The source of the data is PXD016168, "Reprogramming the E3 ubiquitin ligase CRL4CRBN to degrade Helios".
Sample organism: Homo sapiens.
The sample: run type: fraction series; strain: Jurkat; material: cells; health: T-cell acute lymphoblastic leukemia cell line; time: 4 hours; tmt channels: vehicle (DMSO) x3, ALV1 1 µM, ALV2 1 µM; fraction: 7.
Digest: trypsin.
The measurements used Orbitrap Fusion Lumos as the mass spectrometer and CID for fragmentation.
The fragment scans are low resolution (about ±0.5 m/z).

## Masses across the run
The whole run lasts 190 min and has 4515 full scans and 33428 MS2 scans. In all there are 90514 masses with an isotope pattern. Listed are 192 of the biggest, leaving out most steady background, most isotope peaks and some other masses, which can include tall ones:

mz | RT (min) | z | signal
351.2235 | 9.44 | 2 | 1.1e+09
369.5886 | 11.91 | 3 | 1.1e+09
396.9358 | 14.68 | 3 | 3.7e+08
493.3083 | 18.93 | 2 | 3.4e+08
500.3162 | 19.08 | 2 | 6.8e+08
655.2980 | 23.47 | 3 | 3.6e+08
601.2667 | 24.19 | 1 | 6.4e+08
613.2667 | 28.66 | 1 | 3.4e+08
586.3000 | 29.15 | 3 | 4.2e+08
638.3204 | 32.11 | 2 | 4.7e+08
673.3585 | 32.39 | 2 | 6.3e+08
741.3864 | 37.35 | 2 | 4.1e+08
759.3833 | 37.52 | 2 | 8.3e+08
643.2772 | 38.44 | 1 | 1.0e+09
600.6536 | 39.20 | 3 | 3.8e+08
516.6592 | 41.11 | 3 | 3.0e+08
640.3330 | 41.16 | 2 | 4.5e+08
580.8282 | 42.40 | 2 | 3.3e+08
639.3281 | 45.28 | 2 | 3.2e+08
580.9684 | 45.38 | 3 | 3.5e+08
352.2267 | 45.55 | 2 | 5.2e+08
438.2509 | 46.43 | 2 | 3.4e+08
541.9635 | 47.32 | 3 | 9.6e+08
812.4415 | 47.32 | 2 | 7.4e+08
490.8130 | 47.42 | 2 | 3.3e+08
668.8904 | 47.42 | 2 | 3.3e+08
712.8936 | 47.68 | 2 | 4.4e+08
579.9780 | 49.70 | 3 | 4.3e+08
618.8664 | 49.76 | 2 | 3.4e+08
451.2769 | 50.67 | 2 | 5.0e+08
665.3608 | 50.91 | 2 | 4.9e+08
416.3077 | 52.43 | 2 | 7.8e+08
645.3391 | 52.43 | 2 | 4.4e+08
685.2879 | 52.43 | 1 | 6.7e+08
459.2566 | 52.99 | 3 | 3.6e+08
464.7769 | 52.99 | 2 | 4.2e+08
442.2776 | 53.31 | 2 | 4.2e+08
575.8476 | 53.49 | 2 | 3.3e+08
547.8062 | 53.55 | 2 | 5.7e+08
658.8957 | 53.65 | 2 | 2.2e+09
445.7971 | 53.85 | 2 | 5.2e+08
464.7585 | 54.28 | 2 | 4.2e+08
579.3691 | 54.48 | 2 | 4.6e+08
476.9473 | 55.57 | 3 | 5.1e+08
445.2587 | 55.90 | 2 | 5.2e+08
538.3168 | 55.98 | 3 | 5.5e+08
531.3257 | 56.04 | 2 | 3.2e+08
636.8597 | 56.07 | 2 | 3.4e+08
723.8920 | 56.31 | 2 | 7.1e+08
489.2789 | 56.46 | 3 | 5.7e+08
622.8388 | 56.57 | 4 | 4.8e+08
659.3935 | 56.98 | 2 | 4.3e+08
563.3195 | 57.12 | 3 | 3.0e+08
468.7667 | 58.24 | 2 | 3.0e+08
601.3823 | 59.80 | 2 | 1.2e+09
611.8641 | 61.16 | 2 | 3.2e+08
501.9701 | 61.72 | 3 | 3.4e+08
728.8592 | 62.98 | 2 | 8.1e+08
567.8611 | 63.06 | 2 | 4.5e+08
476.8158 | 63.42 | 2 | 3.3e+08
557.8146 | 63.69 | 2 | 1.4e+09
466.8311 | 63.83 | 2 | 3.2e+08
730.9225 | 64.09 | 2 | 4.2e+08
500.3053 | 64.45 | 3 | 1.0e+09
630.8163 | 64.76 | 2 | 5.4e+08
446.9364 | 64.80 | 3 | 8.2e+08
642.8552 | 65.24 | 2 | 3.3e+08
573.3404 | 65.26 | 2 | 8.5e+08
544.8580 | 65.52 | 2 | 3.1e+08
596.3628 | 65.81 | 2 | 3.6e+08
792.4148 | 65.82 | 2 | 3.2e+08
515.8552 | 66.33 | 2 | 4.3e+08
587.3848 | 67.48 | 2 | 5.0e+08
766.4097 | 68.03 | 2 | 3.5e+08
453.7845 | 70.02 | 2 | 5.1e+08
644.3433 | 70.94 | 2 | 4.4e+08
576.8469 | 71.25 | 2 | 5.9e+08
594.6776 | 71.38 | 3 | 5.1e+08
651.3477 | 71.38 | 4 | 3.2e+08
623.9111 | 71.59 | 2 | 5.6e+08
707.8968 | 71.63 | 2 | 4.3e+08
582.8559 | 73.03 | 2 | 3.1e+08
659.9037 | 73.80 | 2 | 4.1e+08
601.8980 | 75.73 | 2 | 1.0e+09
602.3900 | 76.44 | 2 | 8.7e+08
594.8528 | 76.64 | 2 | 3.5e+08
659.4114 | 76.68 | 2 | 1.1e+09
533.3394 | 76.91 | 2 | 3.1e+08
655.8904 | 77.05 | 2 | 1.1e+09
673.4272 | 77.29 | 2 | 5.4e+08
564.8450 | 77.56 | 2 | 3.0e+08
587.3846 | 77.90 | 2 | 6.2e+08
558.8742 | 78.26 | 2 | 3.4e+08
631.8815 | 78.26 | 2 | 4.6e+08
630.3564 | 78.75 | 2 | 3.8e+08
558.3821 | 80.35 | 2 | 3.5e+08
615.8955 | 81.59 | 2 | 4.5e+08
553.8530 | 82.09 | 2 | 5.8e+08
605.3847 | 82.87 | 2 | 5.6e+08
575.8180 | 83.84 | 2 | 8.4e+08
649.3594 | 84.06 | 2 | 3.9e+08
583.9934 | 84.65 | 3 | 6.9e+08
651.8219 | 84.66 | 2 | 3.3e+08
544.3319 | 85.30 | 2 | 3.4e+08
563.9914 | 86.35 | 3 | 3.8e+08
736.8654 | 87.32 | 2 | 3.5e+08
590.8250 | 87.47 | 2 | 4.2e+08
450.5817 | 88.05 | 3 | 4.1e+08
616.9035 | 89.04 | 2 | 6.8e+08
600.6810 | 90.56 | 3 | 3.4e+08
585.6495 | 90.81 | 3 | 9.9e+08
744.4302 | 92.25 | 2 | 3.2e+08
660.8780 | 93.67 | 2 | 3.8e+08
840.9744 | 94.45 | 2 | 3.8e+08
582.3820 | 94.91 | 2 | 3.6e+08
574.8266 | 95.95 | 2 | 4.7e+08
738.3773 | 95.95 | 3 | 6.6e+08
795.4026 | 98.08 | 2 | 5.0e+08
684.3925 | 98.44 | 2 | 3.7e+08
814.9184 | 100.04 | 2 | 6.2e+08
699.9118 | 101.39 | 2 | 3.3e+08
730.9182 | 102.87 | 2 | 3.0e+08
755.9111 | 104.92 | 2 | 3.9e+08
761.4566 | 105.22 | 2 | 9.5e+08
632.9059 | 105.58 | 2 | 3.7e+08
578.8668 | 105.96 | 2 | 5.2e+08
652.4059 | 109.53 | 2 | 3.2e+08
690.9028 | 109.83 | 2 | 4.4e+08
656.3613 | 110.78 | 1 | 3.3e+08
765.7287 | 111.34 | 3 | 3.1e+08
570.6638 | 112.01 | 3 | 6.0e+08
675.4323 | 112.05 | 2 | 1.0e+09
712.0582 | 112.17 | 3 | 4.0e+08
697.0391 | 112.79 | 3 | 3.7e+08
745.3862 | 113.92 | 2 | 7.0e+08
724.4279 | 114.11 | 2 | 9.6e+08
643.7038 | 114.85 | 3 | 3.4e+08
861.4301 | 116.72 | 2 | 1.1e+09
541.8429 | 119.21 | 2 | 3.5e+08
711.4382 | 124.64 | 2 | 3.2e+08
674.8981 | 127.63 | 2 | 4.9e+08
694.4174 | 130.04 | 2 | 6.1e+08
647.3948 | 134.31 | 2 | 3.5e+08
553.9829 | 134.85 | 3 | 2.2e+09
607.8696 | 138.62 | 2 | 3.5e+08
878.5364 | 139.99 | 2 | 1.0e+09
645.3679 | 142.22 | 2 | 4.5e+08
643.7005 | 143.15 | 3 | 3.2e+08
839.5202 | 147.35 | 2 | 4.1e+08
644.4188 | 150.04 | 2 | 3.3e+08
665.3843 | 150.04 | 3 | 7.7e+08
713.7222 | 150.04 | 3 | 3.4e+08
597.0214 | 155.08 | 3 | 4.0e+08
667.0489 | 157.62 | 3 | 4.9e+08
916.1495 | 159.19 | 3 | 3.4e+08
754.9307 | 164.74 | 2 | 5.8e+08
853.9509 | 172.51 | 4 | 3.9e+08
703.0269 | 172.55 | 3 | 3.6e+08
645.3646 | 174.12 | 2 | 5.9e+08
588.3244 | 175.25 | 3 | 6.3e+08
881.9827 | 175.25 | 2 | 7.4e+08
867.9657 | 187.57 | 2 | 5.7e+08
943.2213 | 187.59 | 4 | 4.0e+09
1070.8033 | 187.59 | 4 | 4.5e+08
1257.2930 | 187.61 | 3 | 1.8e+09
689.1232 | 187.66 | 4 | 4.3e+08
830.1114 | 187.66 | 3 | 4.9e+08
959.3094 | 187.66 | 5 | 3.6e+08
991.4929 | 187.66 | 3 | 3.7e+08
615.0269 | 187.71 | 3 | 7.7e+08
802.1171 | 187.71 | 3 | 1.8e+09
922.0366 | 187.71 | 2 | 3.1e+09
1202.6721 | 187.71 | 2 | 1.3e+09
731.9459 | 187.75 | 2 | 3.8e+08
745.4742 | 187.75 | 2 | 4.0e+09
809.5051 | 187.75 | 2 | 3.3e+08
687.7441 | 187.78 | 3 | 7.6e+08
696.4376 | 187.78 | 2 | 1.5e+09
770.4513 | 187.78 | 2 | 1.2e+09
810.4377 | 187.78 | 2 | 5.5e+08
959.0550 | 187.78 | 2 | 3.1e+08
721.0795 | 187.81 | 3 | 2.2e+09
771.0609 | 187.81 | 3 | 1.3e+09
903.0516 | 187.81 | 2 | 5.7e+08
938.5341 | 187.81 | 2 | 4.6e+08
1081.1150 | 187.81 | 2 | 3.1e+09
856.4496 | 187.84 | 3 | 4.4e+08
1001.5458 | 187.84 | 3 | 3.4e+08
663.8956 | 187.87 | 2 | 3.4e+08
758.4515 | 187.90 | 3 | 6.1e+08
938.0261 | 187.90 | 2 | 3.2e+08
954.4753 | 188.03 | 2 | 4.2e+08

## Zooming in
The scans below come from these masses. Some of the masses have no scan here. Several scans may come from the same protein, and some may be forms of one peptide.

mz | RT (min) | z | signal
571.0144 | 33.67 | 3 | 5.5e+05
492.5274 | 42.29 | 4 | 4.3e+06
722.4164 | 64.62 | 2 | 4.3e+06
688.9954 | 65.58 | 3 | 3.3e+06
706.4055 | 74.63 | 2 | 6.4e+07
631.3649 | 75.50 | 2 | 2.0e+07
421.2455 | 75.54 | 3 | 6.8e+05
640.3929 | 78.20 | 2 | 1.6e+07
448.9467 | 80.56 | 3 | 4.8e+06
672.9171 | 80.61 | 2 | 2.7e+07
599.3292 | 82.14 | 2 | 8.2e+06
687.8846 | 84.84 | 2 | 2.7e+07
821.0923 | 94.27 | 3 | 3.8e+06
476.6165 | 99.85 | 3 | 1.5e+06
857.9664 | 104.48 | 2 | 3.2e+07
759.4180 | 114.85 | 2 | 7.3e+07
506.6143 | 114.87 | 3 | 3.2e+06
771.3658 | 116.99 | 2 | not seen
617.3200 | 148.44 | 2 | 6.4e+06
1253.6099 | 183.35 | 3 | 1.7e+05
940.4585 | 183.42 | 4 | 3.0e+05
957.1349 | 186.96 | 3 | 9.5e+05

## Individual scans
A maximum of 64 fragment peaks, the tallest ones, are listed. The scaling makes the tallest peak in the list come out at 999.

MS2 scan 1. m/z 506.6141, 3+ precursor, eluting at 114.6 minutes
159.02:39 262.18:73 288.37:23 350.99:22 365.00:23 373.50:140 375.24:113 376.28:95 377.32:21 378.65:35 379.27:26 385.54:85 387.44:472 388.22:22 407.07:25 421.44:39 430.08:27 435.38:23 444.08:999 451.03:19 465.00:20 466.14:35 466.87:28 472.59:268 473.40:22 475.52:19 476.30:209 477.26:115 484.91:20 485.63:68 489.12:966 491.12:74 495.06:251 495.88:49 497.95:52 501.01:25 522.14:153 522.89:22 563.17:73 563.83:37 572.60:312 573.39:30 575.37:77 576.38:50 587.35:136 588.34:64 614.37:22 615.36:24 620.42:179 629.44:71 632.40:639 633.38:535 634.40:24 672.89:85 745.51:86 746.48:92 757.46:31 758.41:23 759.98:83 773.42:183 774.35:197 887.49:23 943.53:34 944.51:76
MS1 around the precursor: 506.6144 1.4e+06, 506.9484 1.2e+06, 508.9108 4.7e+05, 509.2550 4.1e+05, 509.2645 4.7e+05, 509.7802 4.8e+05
Top hit: (tmt)-DNQWLGVTLSR [almost certain, 99%]
Matched peaks: y2 at 262.18, y3 at 375.24, y4 at 476.30, y5 at 575.37, y5++ at 288.37, y6 at 632.40, y7 at 745.51, y7++ at 373.50, b4 at 773.42, b4++ at 387.44, b5++ at 444.08, b6 at 943.53, b6++ at 472.59, b8++ at 572.60, y6-H2O at 614.37, y6-NH3 at 615.36, b3 or y10++ at 587.35, immonium W at 159.02

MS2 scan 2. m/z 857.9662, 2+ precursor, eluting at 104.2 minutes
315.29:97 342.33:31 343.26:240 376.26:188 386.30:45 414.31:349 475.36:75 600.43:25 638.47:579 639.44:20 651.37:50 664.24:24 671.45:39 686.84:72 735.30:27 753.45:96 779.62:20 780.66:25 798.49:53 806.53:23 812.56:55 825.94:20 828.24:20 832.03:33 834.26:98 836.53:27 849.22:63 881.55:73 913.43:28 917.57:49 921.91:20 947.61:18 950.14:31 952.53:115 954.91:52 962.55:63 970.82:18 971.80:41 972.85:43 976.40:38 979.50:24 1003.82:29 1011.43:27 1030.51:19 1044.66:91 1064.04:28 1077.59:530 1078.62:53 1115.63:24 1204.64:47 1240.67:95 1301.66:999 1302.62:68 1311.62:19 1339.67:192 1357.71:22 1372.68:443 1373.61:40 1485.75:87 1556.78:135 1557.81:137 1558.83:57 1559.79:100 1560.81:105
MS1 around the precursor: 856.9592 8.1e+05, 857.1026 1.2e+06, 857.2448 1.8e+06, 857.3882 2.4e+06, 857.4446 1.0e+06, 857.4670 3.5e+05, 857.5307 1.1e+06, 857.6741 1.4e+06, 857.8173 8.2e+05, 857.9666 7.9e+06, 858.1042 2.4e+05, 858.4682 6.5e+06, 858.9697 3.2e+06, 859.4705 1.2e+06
Top hit: (tmt)-IAPC(cam)YQDYVK(tmt) [almost certain, 99%]
Matched peaks: y1 at 376.26, y2 at 475.36, y3 at 638.47, y4 at 753.45, y5 at 881.55, y6 at 1044.66, y7 at 1204.64, y8 at 1301.66, y8++ at 651.37, y9 at 1372.68, y9++ at 686.84, b1 at 343.26, b2 at 414.31, b4 at 671.45, b5 at 834.26, b6 at 962.55, b7 at 1077.59, b8 at 1240.67, b9 at 1339.67, a1 at 315.29, a2 at 386.30, a5 at 806.53, y3 13C at 639.44, b7 13C at 1078.62, y8 13C at 1302.62, y9 13C at 1373.61

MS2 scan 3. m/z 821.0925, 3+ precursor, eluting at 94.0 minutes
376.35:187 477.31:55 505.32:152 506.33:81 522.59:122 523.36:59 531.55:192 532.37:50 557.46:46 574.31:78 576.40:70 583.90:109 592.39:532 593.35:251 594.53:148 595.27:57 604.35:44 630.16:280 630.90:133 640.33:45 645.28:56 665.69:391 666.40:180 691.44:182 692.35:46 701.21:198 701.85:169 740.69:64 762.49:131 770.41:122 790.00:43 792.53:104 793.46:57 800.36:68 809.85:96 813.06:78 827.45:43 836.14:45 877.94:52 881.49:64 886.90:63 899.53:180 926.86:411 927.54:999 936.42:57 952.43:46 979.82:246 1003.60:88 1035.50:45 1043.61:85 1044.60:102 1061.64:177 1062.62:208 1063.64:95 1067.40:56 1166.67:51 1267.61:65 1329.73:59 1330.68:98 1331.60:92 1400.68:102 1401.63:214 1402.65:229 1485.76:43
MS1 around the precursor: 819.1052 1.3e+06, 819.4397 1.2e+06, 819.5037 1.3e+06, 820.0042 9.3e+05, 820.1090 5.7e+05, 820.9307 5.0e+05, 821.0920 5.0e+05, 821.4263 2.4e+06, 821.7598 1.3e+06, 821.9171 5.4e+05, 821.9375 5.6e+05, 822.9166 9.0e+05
Top hit: (ac)-AEPPSPVHC(cam)VAAAAPTATVSEK(tmt) [highly likely, 90%]
Matched peaks: y1 at 376.35, y2 at 505.32, y3 at 592.39, y4 at 691.44, y5 at 792.53, y8 at 1061.64, y8++ at 531.55, b12++ at 630.16, b13 at 1329.73, b13++ at 665.69, b14 at 1400.68, b14++ at 701.21, y3-H2O at 574.31, y8-NH3 at 1044.60, b21++ or y8-H2O at 1043.61, y3 13C at 593.35, y5 13C at 793.46

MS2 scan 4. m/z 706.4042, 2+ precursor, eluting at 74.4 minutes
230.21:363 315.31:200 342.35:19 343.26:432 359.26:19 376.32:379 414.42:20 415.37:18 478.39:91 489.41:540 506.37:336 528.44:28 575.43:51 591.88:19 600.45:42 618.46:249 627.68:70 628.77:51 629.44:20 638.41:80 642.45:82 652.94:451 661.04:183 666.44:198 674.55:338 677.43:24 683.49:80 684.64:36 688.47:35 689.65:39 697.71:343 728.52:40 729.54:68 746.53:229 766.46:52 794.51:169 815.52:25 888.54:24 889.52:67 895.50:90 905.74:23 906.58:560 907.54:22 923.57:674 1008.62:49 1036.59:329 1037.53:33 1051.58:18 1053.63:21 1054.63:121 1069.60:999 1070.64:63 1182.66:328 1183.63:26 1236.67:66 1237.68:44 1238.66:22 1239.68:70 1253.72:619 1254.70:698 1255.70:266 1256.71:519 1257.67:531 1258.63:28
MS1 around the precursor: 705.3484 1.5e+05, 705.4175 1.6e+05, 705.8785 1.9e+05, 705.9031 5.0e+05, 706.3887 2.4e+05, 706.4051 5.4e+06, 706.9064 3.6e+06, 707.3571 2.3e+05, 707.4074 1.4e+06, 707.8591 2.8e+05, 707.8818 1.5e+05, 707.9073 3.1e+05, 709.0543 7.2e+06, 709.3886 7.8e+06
Top hit: (tmt)-LYC(cam)QELK(tmt) [almost certain, 99%]
Matched peaks: y1 at 376.32, y2 at 489.41, y3 at 618.46, y4 at 746.53, y5 at 906.58, y6 at 1069.60, b1 at 343.26, b2 at 506.37, b3 at 666.44, b4 at 794.51, b5 at 923.57, b6 at 1036.59, y1-NH3 at 359.26, y3-H2O at 600.45, y4-H2O at 728.52, y4-NH3 at 729.54, y5-H2O at 888.54, y5-NH3 at 889.52, y6-H2O at 1051.58, a1 at 315.31, a2 at 478.39, a3 at 638.41, a4 at 766.46, a5 at 895.50, a6 at 1008.62, precursor-H2O++ at 697.71, y5 13C at 907.54, b6 13C at 1037.53, y6 13C at 1070.64

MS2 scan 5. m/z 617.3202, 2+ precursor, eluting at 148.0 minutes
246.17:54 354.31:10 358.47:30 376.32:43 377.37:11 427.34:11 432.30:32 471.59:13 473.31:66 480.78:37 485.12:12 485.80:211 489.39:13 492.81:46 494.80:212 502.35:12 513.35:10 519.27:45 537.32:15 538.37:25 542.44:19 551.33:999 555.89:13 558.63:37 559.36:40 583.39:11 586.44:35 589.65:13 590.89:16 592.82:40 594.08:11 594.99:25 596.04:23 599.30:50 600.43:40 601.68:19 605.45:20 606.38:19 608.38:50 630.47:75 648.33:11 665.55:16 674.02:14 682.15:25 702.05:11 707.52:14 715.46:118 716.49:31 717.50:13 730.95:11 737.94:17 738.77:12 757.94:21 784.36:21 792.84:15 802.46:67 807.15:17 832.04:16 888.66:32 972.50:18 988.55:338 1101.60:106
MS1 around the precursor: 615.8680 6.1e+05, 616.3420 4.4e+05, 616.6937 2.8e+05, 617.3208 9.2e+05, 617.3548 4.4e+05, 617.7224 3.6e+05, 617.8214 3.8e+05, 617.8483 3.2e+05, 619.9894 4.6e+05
Top hit: (tmt)-ENLESWLN [almost certain, 99%]
Matched peaks: y2 at 246.17, y3 at 432.30, y4 at 519.27, b2 at 473.31, b3 at 586.44, b4 at 715.46, b5 at 802.46, b6 at 988.55, b7 at 1101.60, y5-H2O at 630.47, b5-H2O at 784.36, precursor-H2O++ at 608.38, b4 13C at 716.49

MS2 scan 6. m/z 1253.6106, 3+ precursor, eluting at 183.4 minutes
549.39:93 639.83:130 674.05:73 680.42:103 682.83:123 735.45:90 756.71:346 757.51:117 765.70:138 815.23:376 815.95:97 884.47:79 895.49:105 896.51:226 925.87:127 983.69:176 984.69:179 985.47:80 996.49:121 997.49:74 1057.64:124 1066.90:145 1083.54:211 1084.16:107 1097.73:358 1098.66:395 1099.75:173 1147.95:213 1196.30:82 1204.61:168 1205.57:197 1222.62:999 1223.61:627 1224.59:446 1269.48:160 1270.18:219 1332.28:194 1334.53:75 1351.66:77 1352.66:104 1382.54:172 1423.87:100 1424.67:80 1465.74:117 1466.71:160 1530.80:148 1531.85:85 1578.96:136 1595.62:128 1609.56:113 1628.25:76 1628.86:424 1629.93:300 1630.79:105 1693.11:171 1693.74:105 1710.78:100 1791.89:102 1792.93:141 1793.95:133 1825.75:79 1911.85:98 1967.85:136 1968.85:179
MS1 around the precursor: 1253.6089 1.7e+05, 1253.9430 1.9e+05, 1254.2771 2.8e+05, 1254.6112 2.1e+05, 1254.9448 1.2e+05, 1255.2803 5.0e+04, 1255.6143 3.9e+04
Top hit: (tmt)-LTVHGFVNPTSFVYGSNDENEPETC(cam)MVEK(tmt) [almost certain, 99%]
Matched peaks: y4 at 735.45, y5 at 895.49, y6 at 996.49, y8 at 1222.62, y9 at 1351.66, y10 at 1465.74, y15 at 1967.85, y15++ at 984.69, b4 at 680.42, b6 at 884.47, b7 at 983.69, b8 at 1097.73, b8++ at 549.39, b12++ at 765.70, b13 at 1628.86, b13++ at 815.23, b14 at 1791.89, b14++ at 896.51, b18++ at 1083.54, b19++ at 1147.95, b21++ at 1269.48, b27++ at 1628.25, y8-NH3 at 1205.57, y9-NH3 at 1334.53, b24-H2O++ at 1423.87, b20++ or y8-H2O at 1204.61, b23++ or b11 at 1382.54, y6 13C at 997.49, y8 13C at 1223.61, b13 13C at 1629.93, y15 13C at 1968.85

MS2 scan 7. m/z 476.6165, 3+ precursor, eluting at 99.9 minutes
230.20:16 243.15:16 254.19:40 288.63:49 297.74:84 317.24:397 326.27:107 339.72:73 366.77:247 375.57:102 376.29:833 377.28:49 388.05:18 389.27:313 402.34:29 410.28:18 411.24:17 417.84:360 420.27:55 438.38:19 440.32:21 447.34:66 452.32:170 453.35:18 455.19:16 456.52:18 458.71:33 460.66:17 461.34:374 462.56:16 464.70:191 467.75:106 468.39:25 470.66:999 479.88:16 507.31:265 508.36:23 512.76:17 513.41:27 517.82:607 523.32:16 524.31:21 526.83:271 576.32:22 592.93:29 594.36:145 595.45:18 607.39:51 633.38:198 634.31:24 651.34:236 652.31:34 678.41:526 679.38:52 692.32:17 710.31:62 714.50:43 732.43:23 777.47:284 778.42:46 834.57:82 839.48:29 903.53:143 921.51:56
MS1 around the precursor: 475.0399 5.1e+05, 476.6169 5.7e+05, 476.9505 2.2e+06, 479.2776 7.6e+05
Top hit: (tmt)-TYLAVGSMK(tmt) [almost certain, 99%]
Matched peaks: y1 at 376.29, y2 at 507.31, y2++ at 254.19, y3 at 594.36, y3++ at 297.74, y4 at 651.34, y4++ at 326.27, y5++ at 375.57, y7++ at 467.75, b3 at 607.39, b4 at 678.41, b4++ at 339.72, b5 at 777.47, b5++ at 389.27, b6 at 834.57, b6++ at 417.84, b7 at 921.51, b7++ at 461.34, b8++ at 526.83, y3-H2O at 576.32, y4-H2O at 633.38, y4-H2O++ at 317.24, y5-H2O at 732.43, y5-H2O++ at 366.77, y6-H2O++ at 402.34, b7-H2O at 903.53, b7-H2O++ at 452.32, b8-H2O++ at 517.82, precursor-H2O+++ at 470.66, y1 13C at 377.28, y2 13C at 508.36, y3 13C at 595.45, y4 13C at 652.31, b4 13C at 679.38, b5 13C at 778.42

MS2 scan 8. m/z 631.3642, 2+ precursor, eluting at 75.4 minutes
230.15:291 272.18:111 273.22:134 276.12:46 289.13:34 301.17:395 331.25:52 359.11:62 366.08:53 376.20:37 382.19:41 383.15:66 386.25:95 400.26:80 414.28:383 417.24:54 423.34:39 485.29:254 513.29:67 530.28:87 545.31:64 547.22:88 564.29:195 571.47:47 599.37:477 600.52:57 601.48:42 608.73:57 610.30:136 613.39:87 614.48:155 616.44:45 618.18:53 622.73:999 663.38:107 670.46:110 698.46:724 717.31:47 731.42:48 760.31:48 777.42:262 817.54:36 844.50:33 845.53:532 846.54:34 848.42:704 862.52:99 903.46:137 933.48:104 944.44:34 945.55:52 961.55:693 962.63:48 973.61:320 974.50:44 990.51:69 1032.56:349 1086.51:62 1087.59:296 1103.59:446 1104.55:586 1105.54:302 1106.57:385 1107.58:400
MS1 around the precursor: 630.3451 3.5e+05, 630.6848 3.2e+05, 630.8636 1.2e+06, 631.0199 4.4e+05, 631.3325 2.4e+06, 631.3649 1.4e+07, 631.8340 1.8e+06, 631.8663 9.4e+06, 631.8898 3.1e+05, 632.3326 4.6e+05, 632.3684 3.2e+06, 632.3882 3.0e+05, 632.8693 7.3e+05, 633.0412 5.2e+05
Top hit: (tmt)-AIANVFQNR [almost certain, 99%]
Matched peaks: y2 at 289.13, y3 at 417.24, y4 at 564.29, y5 at 663.38, y6 at 777.42, y7 at 848.42, y8 at 961.55, b1 at 301.17, b2 at 414.28, b3 at 485.29, b4 at 599.37, b5 at 698.46, b6 at 845.53, b7 at 973.61, b8 at 1087.59, y2-NH3 at 272.18, y3-NH3 at 400.26, y4-NH3 at 547.22, y6-NH3 at 760.31, y8-NH3 at 944.44, a1 at 273.22, a2 at 386.25, a4 at 571.47, a5 at 670.46, a6 at 817.54, a7 at 945.55, precursor-H2O++ at 622.73, b4 13C at 600.52, b6 13C at 846.54, y8 13C at 962.63, b7 13C at 974.50

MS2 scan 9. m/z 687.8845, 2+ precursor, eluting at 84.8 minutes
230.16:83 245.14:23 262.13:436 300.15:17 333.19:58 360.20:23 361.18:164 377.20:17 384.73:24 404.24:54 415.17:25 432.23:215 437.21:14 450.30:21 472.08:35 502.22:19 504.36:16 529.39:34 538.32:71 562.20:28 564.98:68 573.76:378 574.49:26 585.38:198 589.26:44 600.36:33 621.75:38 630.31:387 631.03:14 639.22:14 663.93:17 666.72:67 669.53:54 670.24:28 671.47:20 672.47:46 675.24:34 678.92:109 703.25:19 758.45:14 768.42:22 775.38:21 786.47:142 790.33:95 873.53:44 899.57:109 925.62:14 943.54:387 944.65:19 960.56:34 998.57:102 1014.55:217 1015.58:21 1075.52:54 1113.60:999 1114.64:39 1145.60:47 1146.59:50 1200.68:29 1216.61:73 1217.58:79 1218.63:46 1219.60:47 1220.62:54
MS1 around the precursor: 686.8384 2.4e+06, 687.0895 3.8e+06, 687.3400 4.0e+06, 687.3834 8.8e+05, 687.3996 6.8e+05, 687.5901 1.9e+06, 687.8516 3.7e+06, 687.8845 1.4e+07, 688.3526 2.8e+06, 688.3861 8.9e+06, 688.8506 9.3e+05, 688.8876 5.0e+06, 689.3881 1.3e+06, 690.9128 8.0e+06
Top hit: (tmt)-MAPASVLVDSR [almost certain, 99%]
Matched peaks: y2 at 262.13, y3 at 377.20, y5 at 589.26, y7 at 775.38, y9 at 943.54, y10 at 1014.55, b1 at 361.18, b2 at 432.23, b3 at 529.39, b4 at 600.36, b6 at 786.47, b7 at 899.57, b8 at 998.57, b9 at 1113.60, b10 at 1200.68, y2-NH3 at 245.14, y3-NH3 at 360.20, b6-H2O at 768.42, a1 at 333.19, a2 at 404.24, precursor-H2O++ at 678.92, y9 13C at 944.65, y10 13C at 1015.58, b9 13C at 1114.64

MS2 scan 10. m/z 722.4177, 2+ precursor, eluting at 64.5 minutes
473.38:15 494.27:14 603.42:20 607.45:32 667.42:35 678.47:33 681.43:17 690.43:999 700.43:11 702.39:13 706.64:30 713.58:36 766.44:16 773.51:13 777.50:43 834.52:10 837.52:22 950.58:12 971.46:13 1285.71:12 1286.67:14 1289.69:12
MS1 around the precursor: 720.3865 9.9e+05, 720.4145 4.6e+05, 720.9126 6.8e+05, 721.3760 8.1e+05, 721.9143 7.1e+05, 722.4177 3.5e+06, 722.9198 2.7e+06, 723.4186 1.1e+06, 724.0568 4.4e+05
Against scan 7, the neutral mass is about 15.99 Da heavier. Shared peaks include that scan's b3, b4, b5 and b6. Shifted by that mass: that scan's y4 to 667.42.
Top hit: (tmt)-TYLAVGSM(ox)K(tmt) [highly likely, 90%]
Matched peaks: y4 at 667.42, y6 at 837.52, b2 at 494.27, b3 at 607.45, b4 at 678.47, b5 at 777.50, b6 at 834.52, precursor-H2O++ at 713.58

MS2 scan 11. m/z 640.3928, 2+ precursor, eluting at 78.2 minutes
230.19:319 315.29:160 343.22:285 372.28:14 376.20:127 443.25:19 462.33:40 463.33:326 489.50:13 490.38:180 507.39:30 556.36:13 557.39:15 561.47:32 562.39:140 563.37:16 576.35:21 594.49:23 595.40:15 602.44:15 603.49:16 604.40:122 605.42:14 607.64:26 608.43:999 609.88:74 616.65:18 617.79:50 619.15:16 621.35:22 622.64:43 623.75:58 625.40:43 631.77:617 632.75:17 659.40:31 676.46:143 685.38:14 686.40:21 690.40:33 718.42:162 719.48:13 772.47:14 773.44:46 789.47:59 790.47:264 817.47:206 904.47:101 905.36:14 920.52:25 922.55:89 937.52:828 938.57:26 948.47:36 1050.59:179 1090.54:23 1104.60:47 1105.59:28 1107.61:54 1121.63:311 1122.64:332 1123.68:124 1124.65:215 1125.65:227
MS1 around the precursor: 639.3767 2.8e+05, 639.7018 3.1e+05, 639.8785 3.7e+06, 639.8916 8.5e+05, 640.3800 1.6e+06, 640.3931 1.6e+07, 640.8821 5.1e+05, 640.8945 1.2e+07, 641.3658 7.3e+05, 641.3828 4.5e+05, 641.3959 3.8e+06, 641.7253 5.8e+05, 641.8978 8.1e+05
Top hit: (tmt)-IFNNVSK(tmt) [almost certain, 99%]
Matched peaks: y1 at 376.20, y2 at 463.33, y3 at 562.39, y4 at 676.46, y5 at 790.47, y6 at 937.52, b1 at 343.22, b2 at 490.38, b3 at 604.40, b4 at 718.42, b5 at 817.47, b6 at 904.47, y4-NH3 at 659.40, y5-H2O at 772.47, y5-NH3 at 773.44, y6-NH3 at 920.52, a1 at 315.29, a2 at 462.33, a3 at 576.35, a4 at 690.40, a5 at 789.47, precursor-H2O++ at 631.77, y3 13C at 563.37, b3 13C at 605.42, b4 13C at 719.48, b6 13C at 905.36, y6 13C at 938.57

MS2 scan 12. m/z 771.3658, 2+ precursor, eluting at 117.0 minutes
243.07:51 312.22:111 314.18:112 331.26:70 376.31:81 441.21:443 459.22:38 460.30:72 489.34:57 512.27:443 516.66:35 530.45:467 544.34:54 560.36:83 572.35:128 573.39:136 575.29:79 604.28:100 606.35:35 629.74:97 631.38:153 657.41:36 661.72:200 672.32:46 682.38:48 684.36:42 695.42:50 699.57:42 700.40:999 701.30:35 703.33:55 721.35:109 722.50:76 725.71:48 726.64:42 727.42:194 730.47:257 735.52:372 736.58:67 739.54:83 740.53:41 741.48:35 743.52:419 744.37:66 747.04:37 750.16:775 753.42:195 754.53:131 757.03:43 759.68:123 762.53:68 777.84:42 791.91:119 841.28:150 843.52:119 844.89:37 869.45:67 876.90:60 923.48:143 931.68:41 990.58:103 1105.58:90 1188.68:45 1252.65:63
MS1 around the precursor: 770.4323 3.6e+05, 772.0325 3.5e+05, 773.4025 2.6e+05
Top hit: (tmt)-DPEEDGM(ox)M(ox)K(tmt) [highly likely, 85%]
Matched peaks: y1 at 376.31, y4 at 727.42, b4 at 700.40, b4-H2O at 682.38, a4 at 672.32, precursor-H2O++ at 762.53, b4 13C at 701.30

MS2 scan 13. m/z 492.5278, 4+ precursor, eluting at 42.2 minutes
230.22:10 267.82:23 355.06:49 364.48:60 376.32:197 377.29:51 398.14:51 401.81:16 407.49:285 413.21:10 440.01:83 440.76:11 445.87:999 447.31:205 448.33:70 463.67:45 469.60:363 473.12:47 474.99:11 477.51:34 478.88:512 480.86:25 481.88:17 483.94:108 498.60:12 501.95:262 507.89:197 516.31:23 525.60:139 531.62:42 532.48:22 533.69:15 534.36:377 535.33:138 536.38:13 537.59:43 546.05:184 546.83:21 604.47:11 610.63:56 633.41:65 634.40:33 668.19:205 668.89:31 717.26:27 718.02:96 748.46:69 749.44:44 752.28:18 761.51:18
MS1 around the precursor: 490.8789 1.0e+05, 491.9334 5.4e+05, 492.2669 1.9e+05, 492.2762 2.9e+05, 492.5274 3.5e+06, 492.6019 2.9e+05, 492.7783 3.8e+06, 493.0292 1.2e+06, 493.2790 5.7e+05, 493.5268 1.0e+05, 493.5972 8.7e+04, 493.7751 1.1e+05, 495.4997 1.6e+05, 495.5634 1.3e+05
Top hit: (tmt)-RGPLWNHEDVSAK(tmt) [almost certain, 99%]
Matched peaks: y1 at 376.32, y2 at 447.31, y3 at 534.36, y3++ at 267.82, y4 at 633.41, y5 at 748.46, y7++ at 507.89, b6++ at 477.51, b7++ at 546.05, b8+++ at 407.49, b9++ at 668.19, b9+++ at 445.87, b10+++ at 478.88, y3-H2O at 516.31, y1 13C at 377.29, y2 13C at 448.33, y3 13C at 535.33, y4 13C at 634.40

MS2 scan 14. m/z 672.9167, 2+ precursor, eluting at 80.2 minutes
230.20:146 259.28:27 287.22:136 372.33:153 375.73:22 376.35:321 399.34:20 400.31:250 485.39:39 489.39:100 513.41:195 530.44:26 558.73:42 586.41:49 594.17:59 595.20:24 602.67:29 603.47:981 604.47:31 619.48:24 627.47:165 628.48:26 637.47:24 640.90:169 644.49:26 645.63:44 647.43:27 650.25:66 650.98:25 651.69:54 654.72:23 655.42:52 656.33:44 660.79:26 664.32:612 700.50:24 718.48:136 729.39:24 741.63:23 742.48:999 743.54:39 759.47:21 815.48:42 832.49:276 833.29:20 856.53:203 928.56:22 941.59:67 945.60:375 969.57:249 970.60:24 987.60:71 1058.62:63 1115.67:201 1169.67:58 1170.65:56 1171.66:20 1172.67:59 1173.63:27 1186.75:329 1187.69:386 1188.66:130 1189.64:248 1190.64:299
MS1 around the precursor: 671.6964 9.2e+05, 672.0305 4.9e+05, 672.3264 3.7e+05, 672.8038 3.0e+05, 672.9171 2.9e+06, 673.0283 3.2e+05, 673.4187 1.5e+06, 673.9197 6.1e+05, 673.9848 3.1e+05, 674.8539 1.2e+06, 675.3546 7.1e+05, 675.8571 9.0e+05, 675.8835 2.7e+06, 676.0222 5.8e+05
Top hit: (tmt)-GILNDNIK(tmt) [almost certain, 99%]
Matched peaks: y1 at 376.35, y2 at 489.39, y3 at 603.47, y4 at 718.48, y5 at 832.49, y6 at 945.60, y7 at 1058.62, b1 at 287.22, b2 at 400.31, b3 at 513.41, b4 at 627.47, b5 at 742.48, b6 at 856.53, b7 at 969.57, y3-NH3 at 586.41, y4-H2O at 700.50, y5-NH3 at 815.48, y6-NH3 at 928.56, a1 at 259.28, a2 at 372.33, a3 at 485.39, a7 at 941.59, precursor-H2O++ at 664.32, y3 13C at 604.47, b4 13C at 628.48, b5 13C at 743.54, y5 13C at 833.29, b7 13C at 970.60

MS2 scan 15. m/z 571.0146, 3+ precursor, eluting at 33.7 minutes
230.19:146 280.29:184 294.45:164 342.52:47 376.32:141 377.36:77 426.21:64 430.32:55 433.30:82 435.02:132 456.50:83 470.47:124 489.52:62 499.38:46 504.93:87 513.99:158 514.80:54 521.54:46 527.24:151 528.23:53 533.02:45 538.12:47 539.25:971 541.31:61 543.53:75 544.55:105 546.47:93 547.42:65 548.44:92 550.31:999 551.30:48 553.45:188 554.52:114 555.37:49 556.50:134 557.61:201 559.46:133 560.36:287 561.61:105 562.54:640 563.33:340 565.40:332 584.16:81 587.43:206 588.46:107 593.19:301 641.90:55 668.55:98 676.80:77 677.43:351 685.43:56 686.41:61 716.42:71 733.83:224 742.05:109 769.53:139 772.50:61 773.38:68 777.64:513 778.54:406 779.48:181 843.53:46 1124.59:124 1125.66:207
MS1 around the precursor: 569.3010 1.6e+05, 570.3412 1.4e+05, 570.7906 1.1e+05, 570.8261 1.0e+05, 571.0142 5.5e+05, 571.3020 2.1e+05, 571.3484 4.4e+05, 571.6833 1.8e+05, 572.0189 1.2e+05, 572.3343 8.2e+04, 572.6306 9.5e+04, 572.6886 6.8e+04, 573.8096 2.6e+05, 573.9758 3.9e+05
Top hit: (tmt)-K(tmt)PPSASSAPALAR [almost certain, 99%]
Matched peaks: y4 at 430.32, y5 at 527.24, y7 at 685.43, y8 at 772.50, y9 at 843.53, y12 at 1124.59, y12++ at 562.54, b1 at 587.43, b1++ at 294.45, b4++ at 435.02, b5++ at 470.47, b6++ at 513.99, b7++ at 557.61, b8++ at 593.19, b10++ at 676.80, b11++ at 733.83, b6-H2O++ at 504.93, b7-H2O++ at 548.44, a1 at 559.46, precursor-H2O+++ at 565.40, y5 13C at 528.23, b1 13C at 588.46

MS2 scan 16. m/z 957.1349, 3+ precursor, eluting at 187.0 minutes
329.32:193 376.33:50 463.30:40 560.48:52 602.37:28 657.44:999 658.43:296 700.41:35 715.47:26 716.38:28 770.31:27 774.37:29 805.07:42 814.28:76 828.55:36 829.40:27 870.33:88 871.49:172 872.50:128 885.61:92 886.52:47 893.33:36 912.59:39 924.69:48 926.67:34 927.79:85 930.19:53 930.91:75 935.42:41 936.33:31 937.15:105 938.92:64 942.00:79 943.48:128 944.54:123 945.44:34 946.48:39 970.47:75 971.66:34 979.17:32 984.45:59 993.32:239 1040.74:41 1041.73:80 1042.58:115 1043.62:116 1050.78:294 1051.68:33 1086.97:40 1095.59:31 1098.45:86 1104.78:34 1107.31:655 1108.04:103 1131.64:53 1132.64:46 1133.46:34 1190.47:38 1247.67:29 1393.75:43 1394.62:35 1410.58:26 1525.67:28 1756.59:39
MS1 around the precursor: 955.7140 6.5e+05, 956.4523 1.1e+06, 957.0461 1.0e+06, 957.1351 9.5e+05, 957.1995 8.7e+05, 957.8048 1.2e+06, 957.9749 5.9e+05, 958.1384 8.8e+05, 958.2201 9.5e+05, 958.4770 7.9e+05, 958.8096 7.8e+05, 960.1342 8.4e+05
Top hit: (tmt)-IEDLNEGMDFDTM(ox)DIDLPPSK(tmt) [highly likely, 95%]
Matched peaks: y1 at 376.33, y2 at 463.30, y3 at 560.48, y4 at 657.44, y4++ at 329.32, y5 at 770.31, y6 at 885.61, y14++ at 935.42, b4 at 700.41, b5 at 814.28, b6 at 943.48, b8 at 1131.64, b10 at 1393.75, b13 at 1756.59, b15++ at 993.32, b16++ at 1050.78, b17++ at 1107.31, b20++ at 1247.67, y8-H2O at 1095.59, b16-H2O++ at 1041.73, y13++ or b13-H2O++ at 870.33, b14-H2O++ or b14-NH3++ at 927.79, b17-H2O++ or b17-NH3++ at 1098.45, y4 13C at 658.43, y6 13C at 886.52, b8 13C at 1132.64, b10 13C at 1394.62

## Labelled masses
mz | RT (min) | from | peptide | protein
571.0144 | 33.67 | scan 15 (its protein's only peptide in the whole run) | (tmt)-K(tmt)PPSASSAPALAR | MEX3D (rests on one peptide)
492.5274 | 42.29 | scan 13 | (tmt)-RGPLWNHEDVSAK(tmt) | FRYL
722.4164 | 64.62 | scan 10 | (tmt)-TYLAVGSM(ox)K(tmt) | ITGA4
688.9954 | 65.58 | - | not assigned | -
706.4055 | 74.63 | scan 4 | (tmt)-LYC(cam)QELK(tmt) | GNL3
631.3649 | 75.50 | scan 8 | (tmt)-AIANVFQNR | FRYL
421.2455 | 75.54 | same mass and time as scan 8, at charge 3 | (tmt)-AIANVFQNR | FRYL
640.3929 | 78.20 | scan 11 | (tmt)-IFNNVSK(tmt) | FRYL
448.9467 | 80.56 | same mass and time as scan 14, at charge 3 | (tmt)-GILNDNIK(tmt) | RSBN1L
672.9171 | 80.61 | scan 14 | (tmt)-GILNDNIK(tmt) | RSBN1L
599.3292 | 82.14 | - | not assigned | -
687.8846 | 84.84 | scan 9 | (tmt)-MAPASVLVDSR | ELAC2
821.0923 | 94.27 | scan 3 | (ac)-AEPPSPVHC(cam)VAAAAPTATVSEK(tmt) | RSBN1L
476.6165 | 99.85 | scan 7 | (tmt)-TYLAVGSMK(tmt) | ITGA4
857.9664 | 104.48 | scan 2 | (tmt)-IAPC(cam)YQDYVK(tmt) | ITGA4
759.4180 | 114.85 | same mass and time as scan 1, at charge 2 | (tmt)-DNQWLGVTLSR | ITGA4
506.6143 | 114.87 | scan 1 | (tmt)-DNQWLGVTLSR | ITGA4
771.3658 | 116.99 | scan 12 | (tmt)-DPEEDGM(ox)M(ox)K(tmt) | STAG2
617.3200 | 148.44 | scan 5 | (tmt)-ENLESWLN | GNL3
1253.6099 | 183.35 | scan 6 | (tmt)-LTVHGFVNPTSFVYGSNDENEPETC(cam)MVEK(tmt) | ITGA4
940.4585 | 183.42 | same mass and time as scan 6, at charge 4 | (tmt)-LTVHGFVNPTSFVYGSNDENEPETC(cam)MVEK(tmt) | ITGA4
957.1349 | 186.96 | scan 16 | (tmt)-IEDLNEGMDFDTM(ox)DIDLPPSK(tmt) | STAG2

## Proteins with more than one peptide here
- Scans 1, 2, 6, 7 and 10: 4 peptides of Integrin alpha-4 (ITGA4, P13612). These scans cover residues 123-133, 180-189, 647-655 and 776-804 of its 1032 residues.
- Scans 3 and 14: 2 peptides of Lysine-specific demethylase RSBN1L (RSBN1L, Q6PCB5). These scans cover residues 2-23 and 294-301 of its 846 residues.
- Scans 4 and 5: 2 peptides of Guanine nucleotide-binding protein-like 3 (GNL3, Q9BVP2). These scans cover residues 129-135 and 186-193 of its 549 residues.
- Scans 8, 11 and 13: 3 peptides of Protein furry homolog-like (FRYL, O94915). These scans cover residues 1191-1199, 1762-1774 and 2280-2286 of its 3013 residues.
- Scans 12 and 16: 2 peptides of Cohesin subunit SA-2 (STAG2, Q8N3U4). These scans cover residues 441-449 and 1182-1202 of its 1231 residues.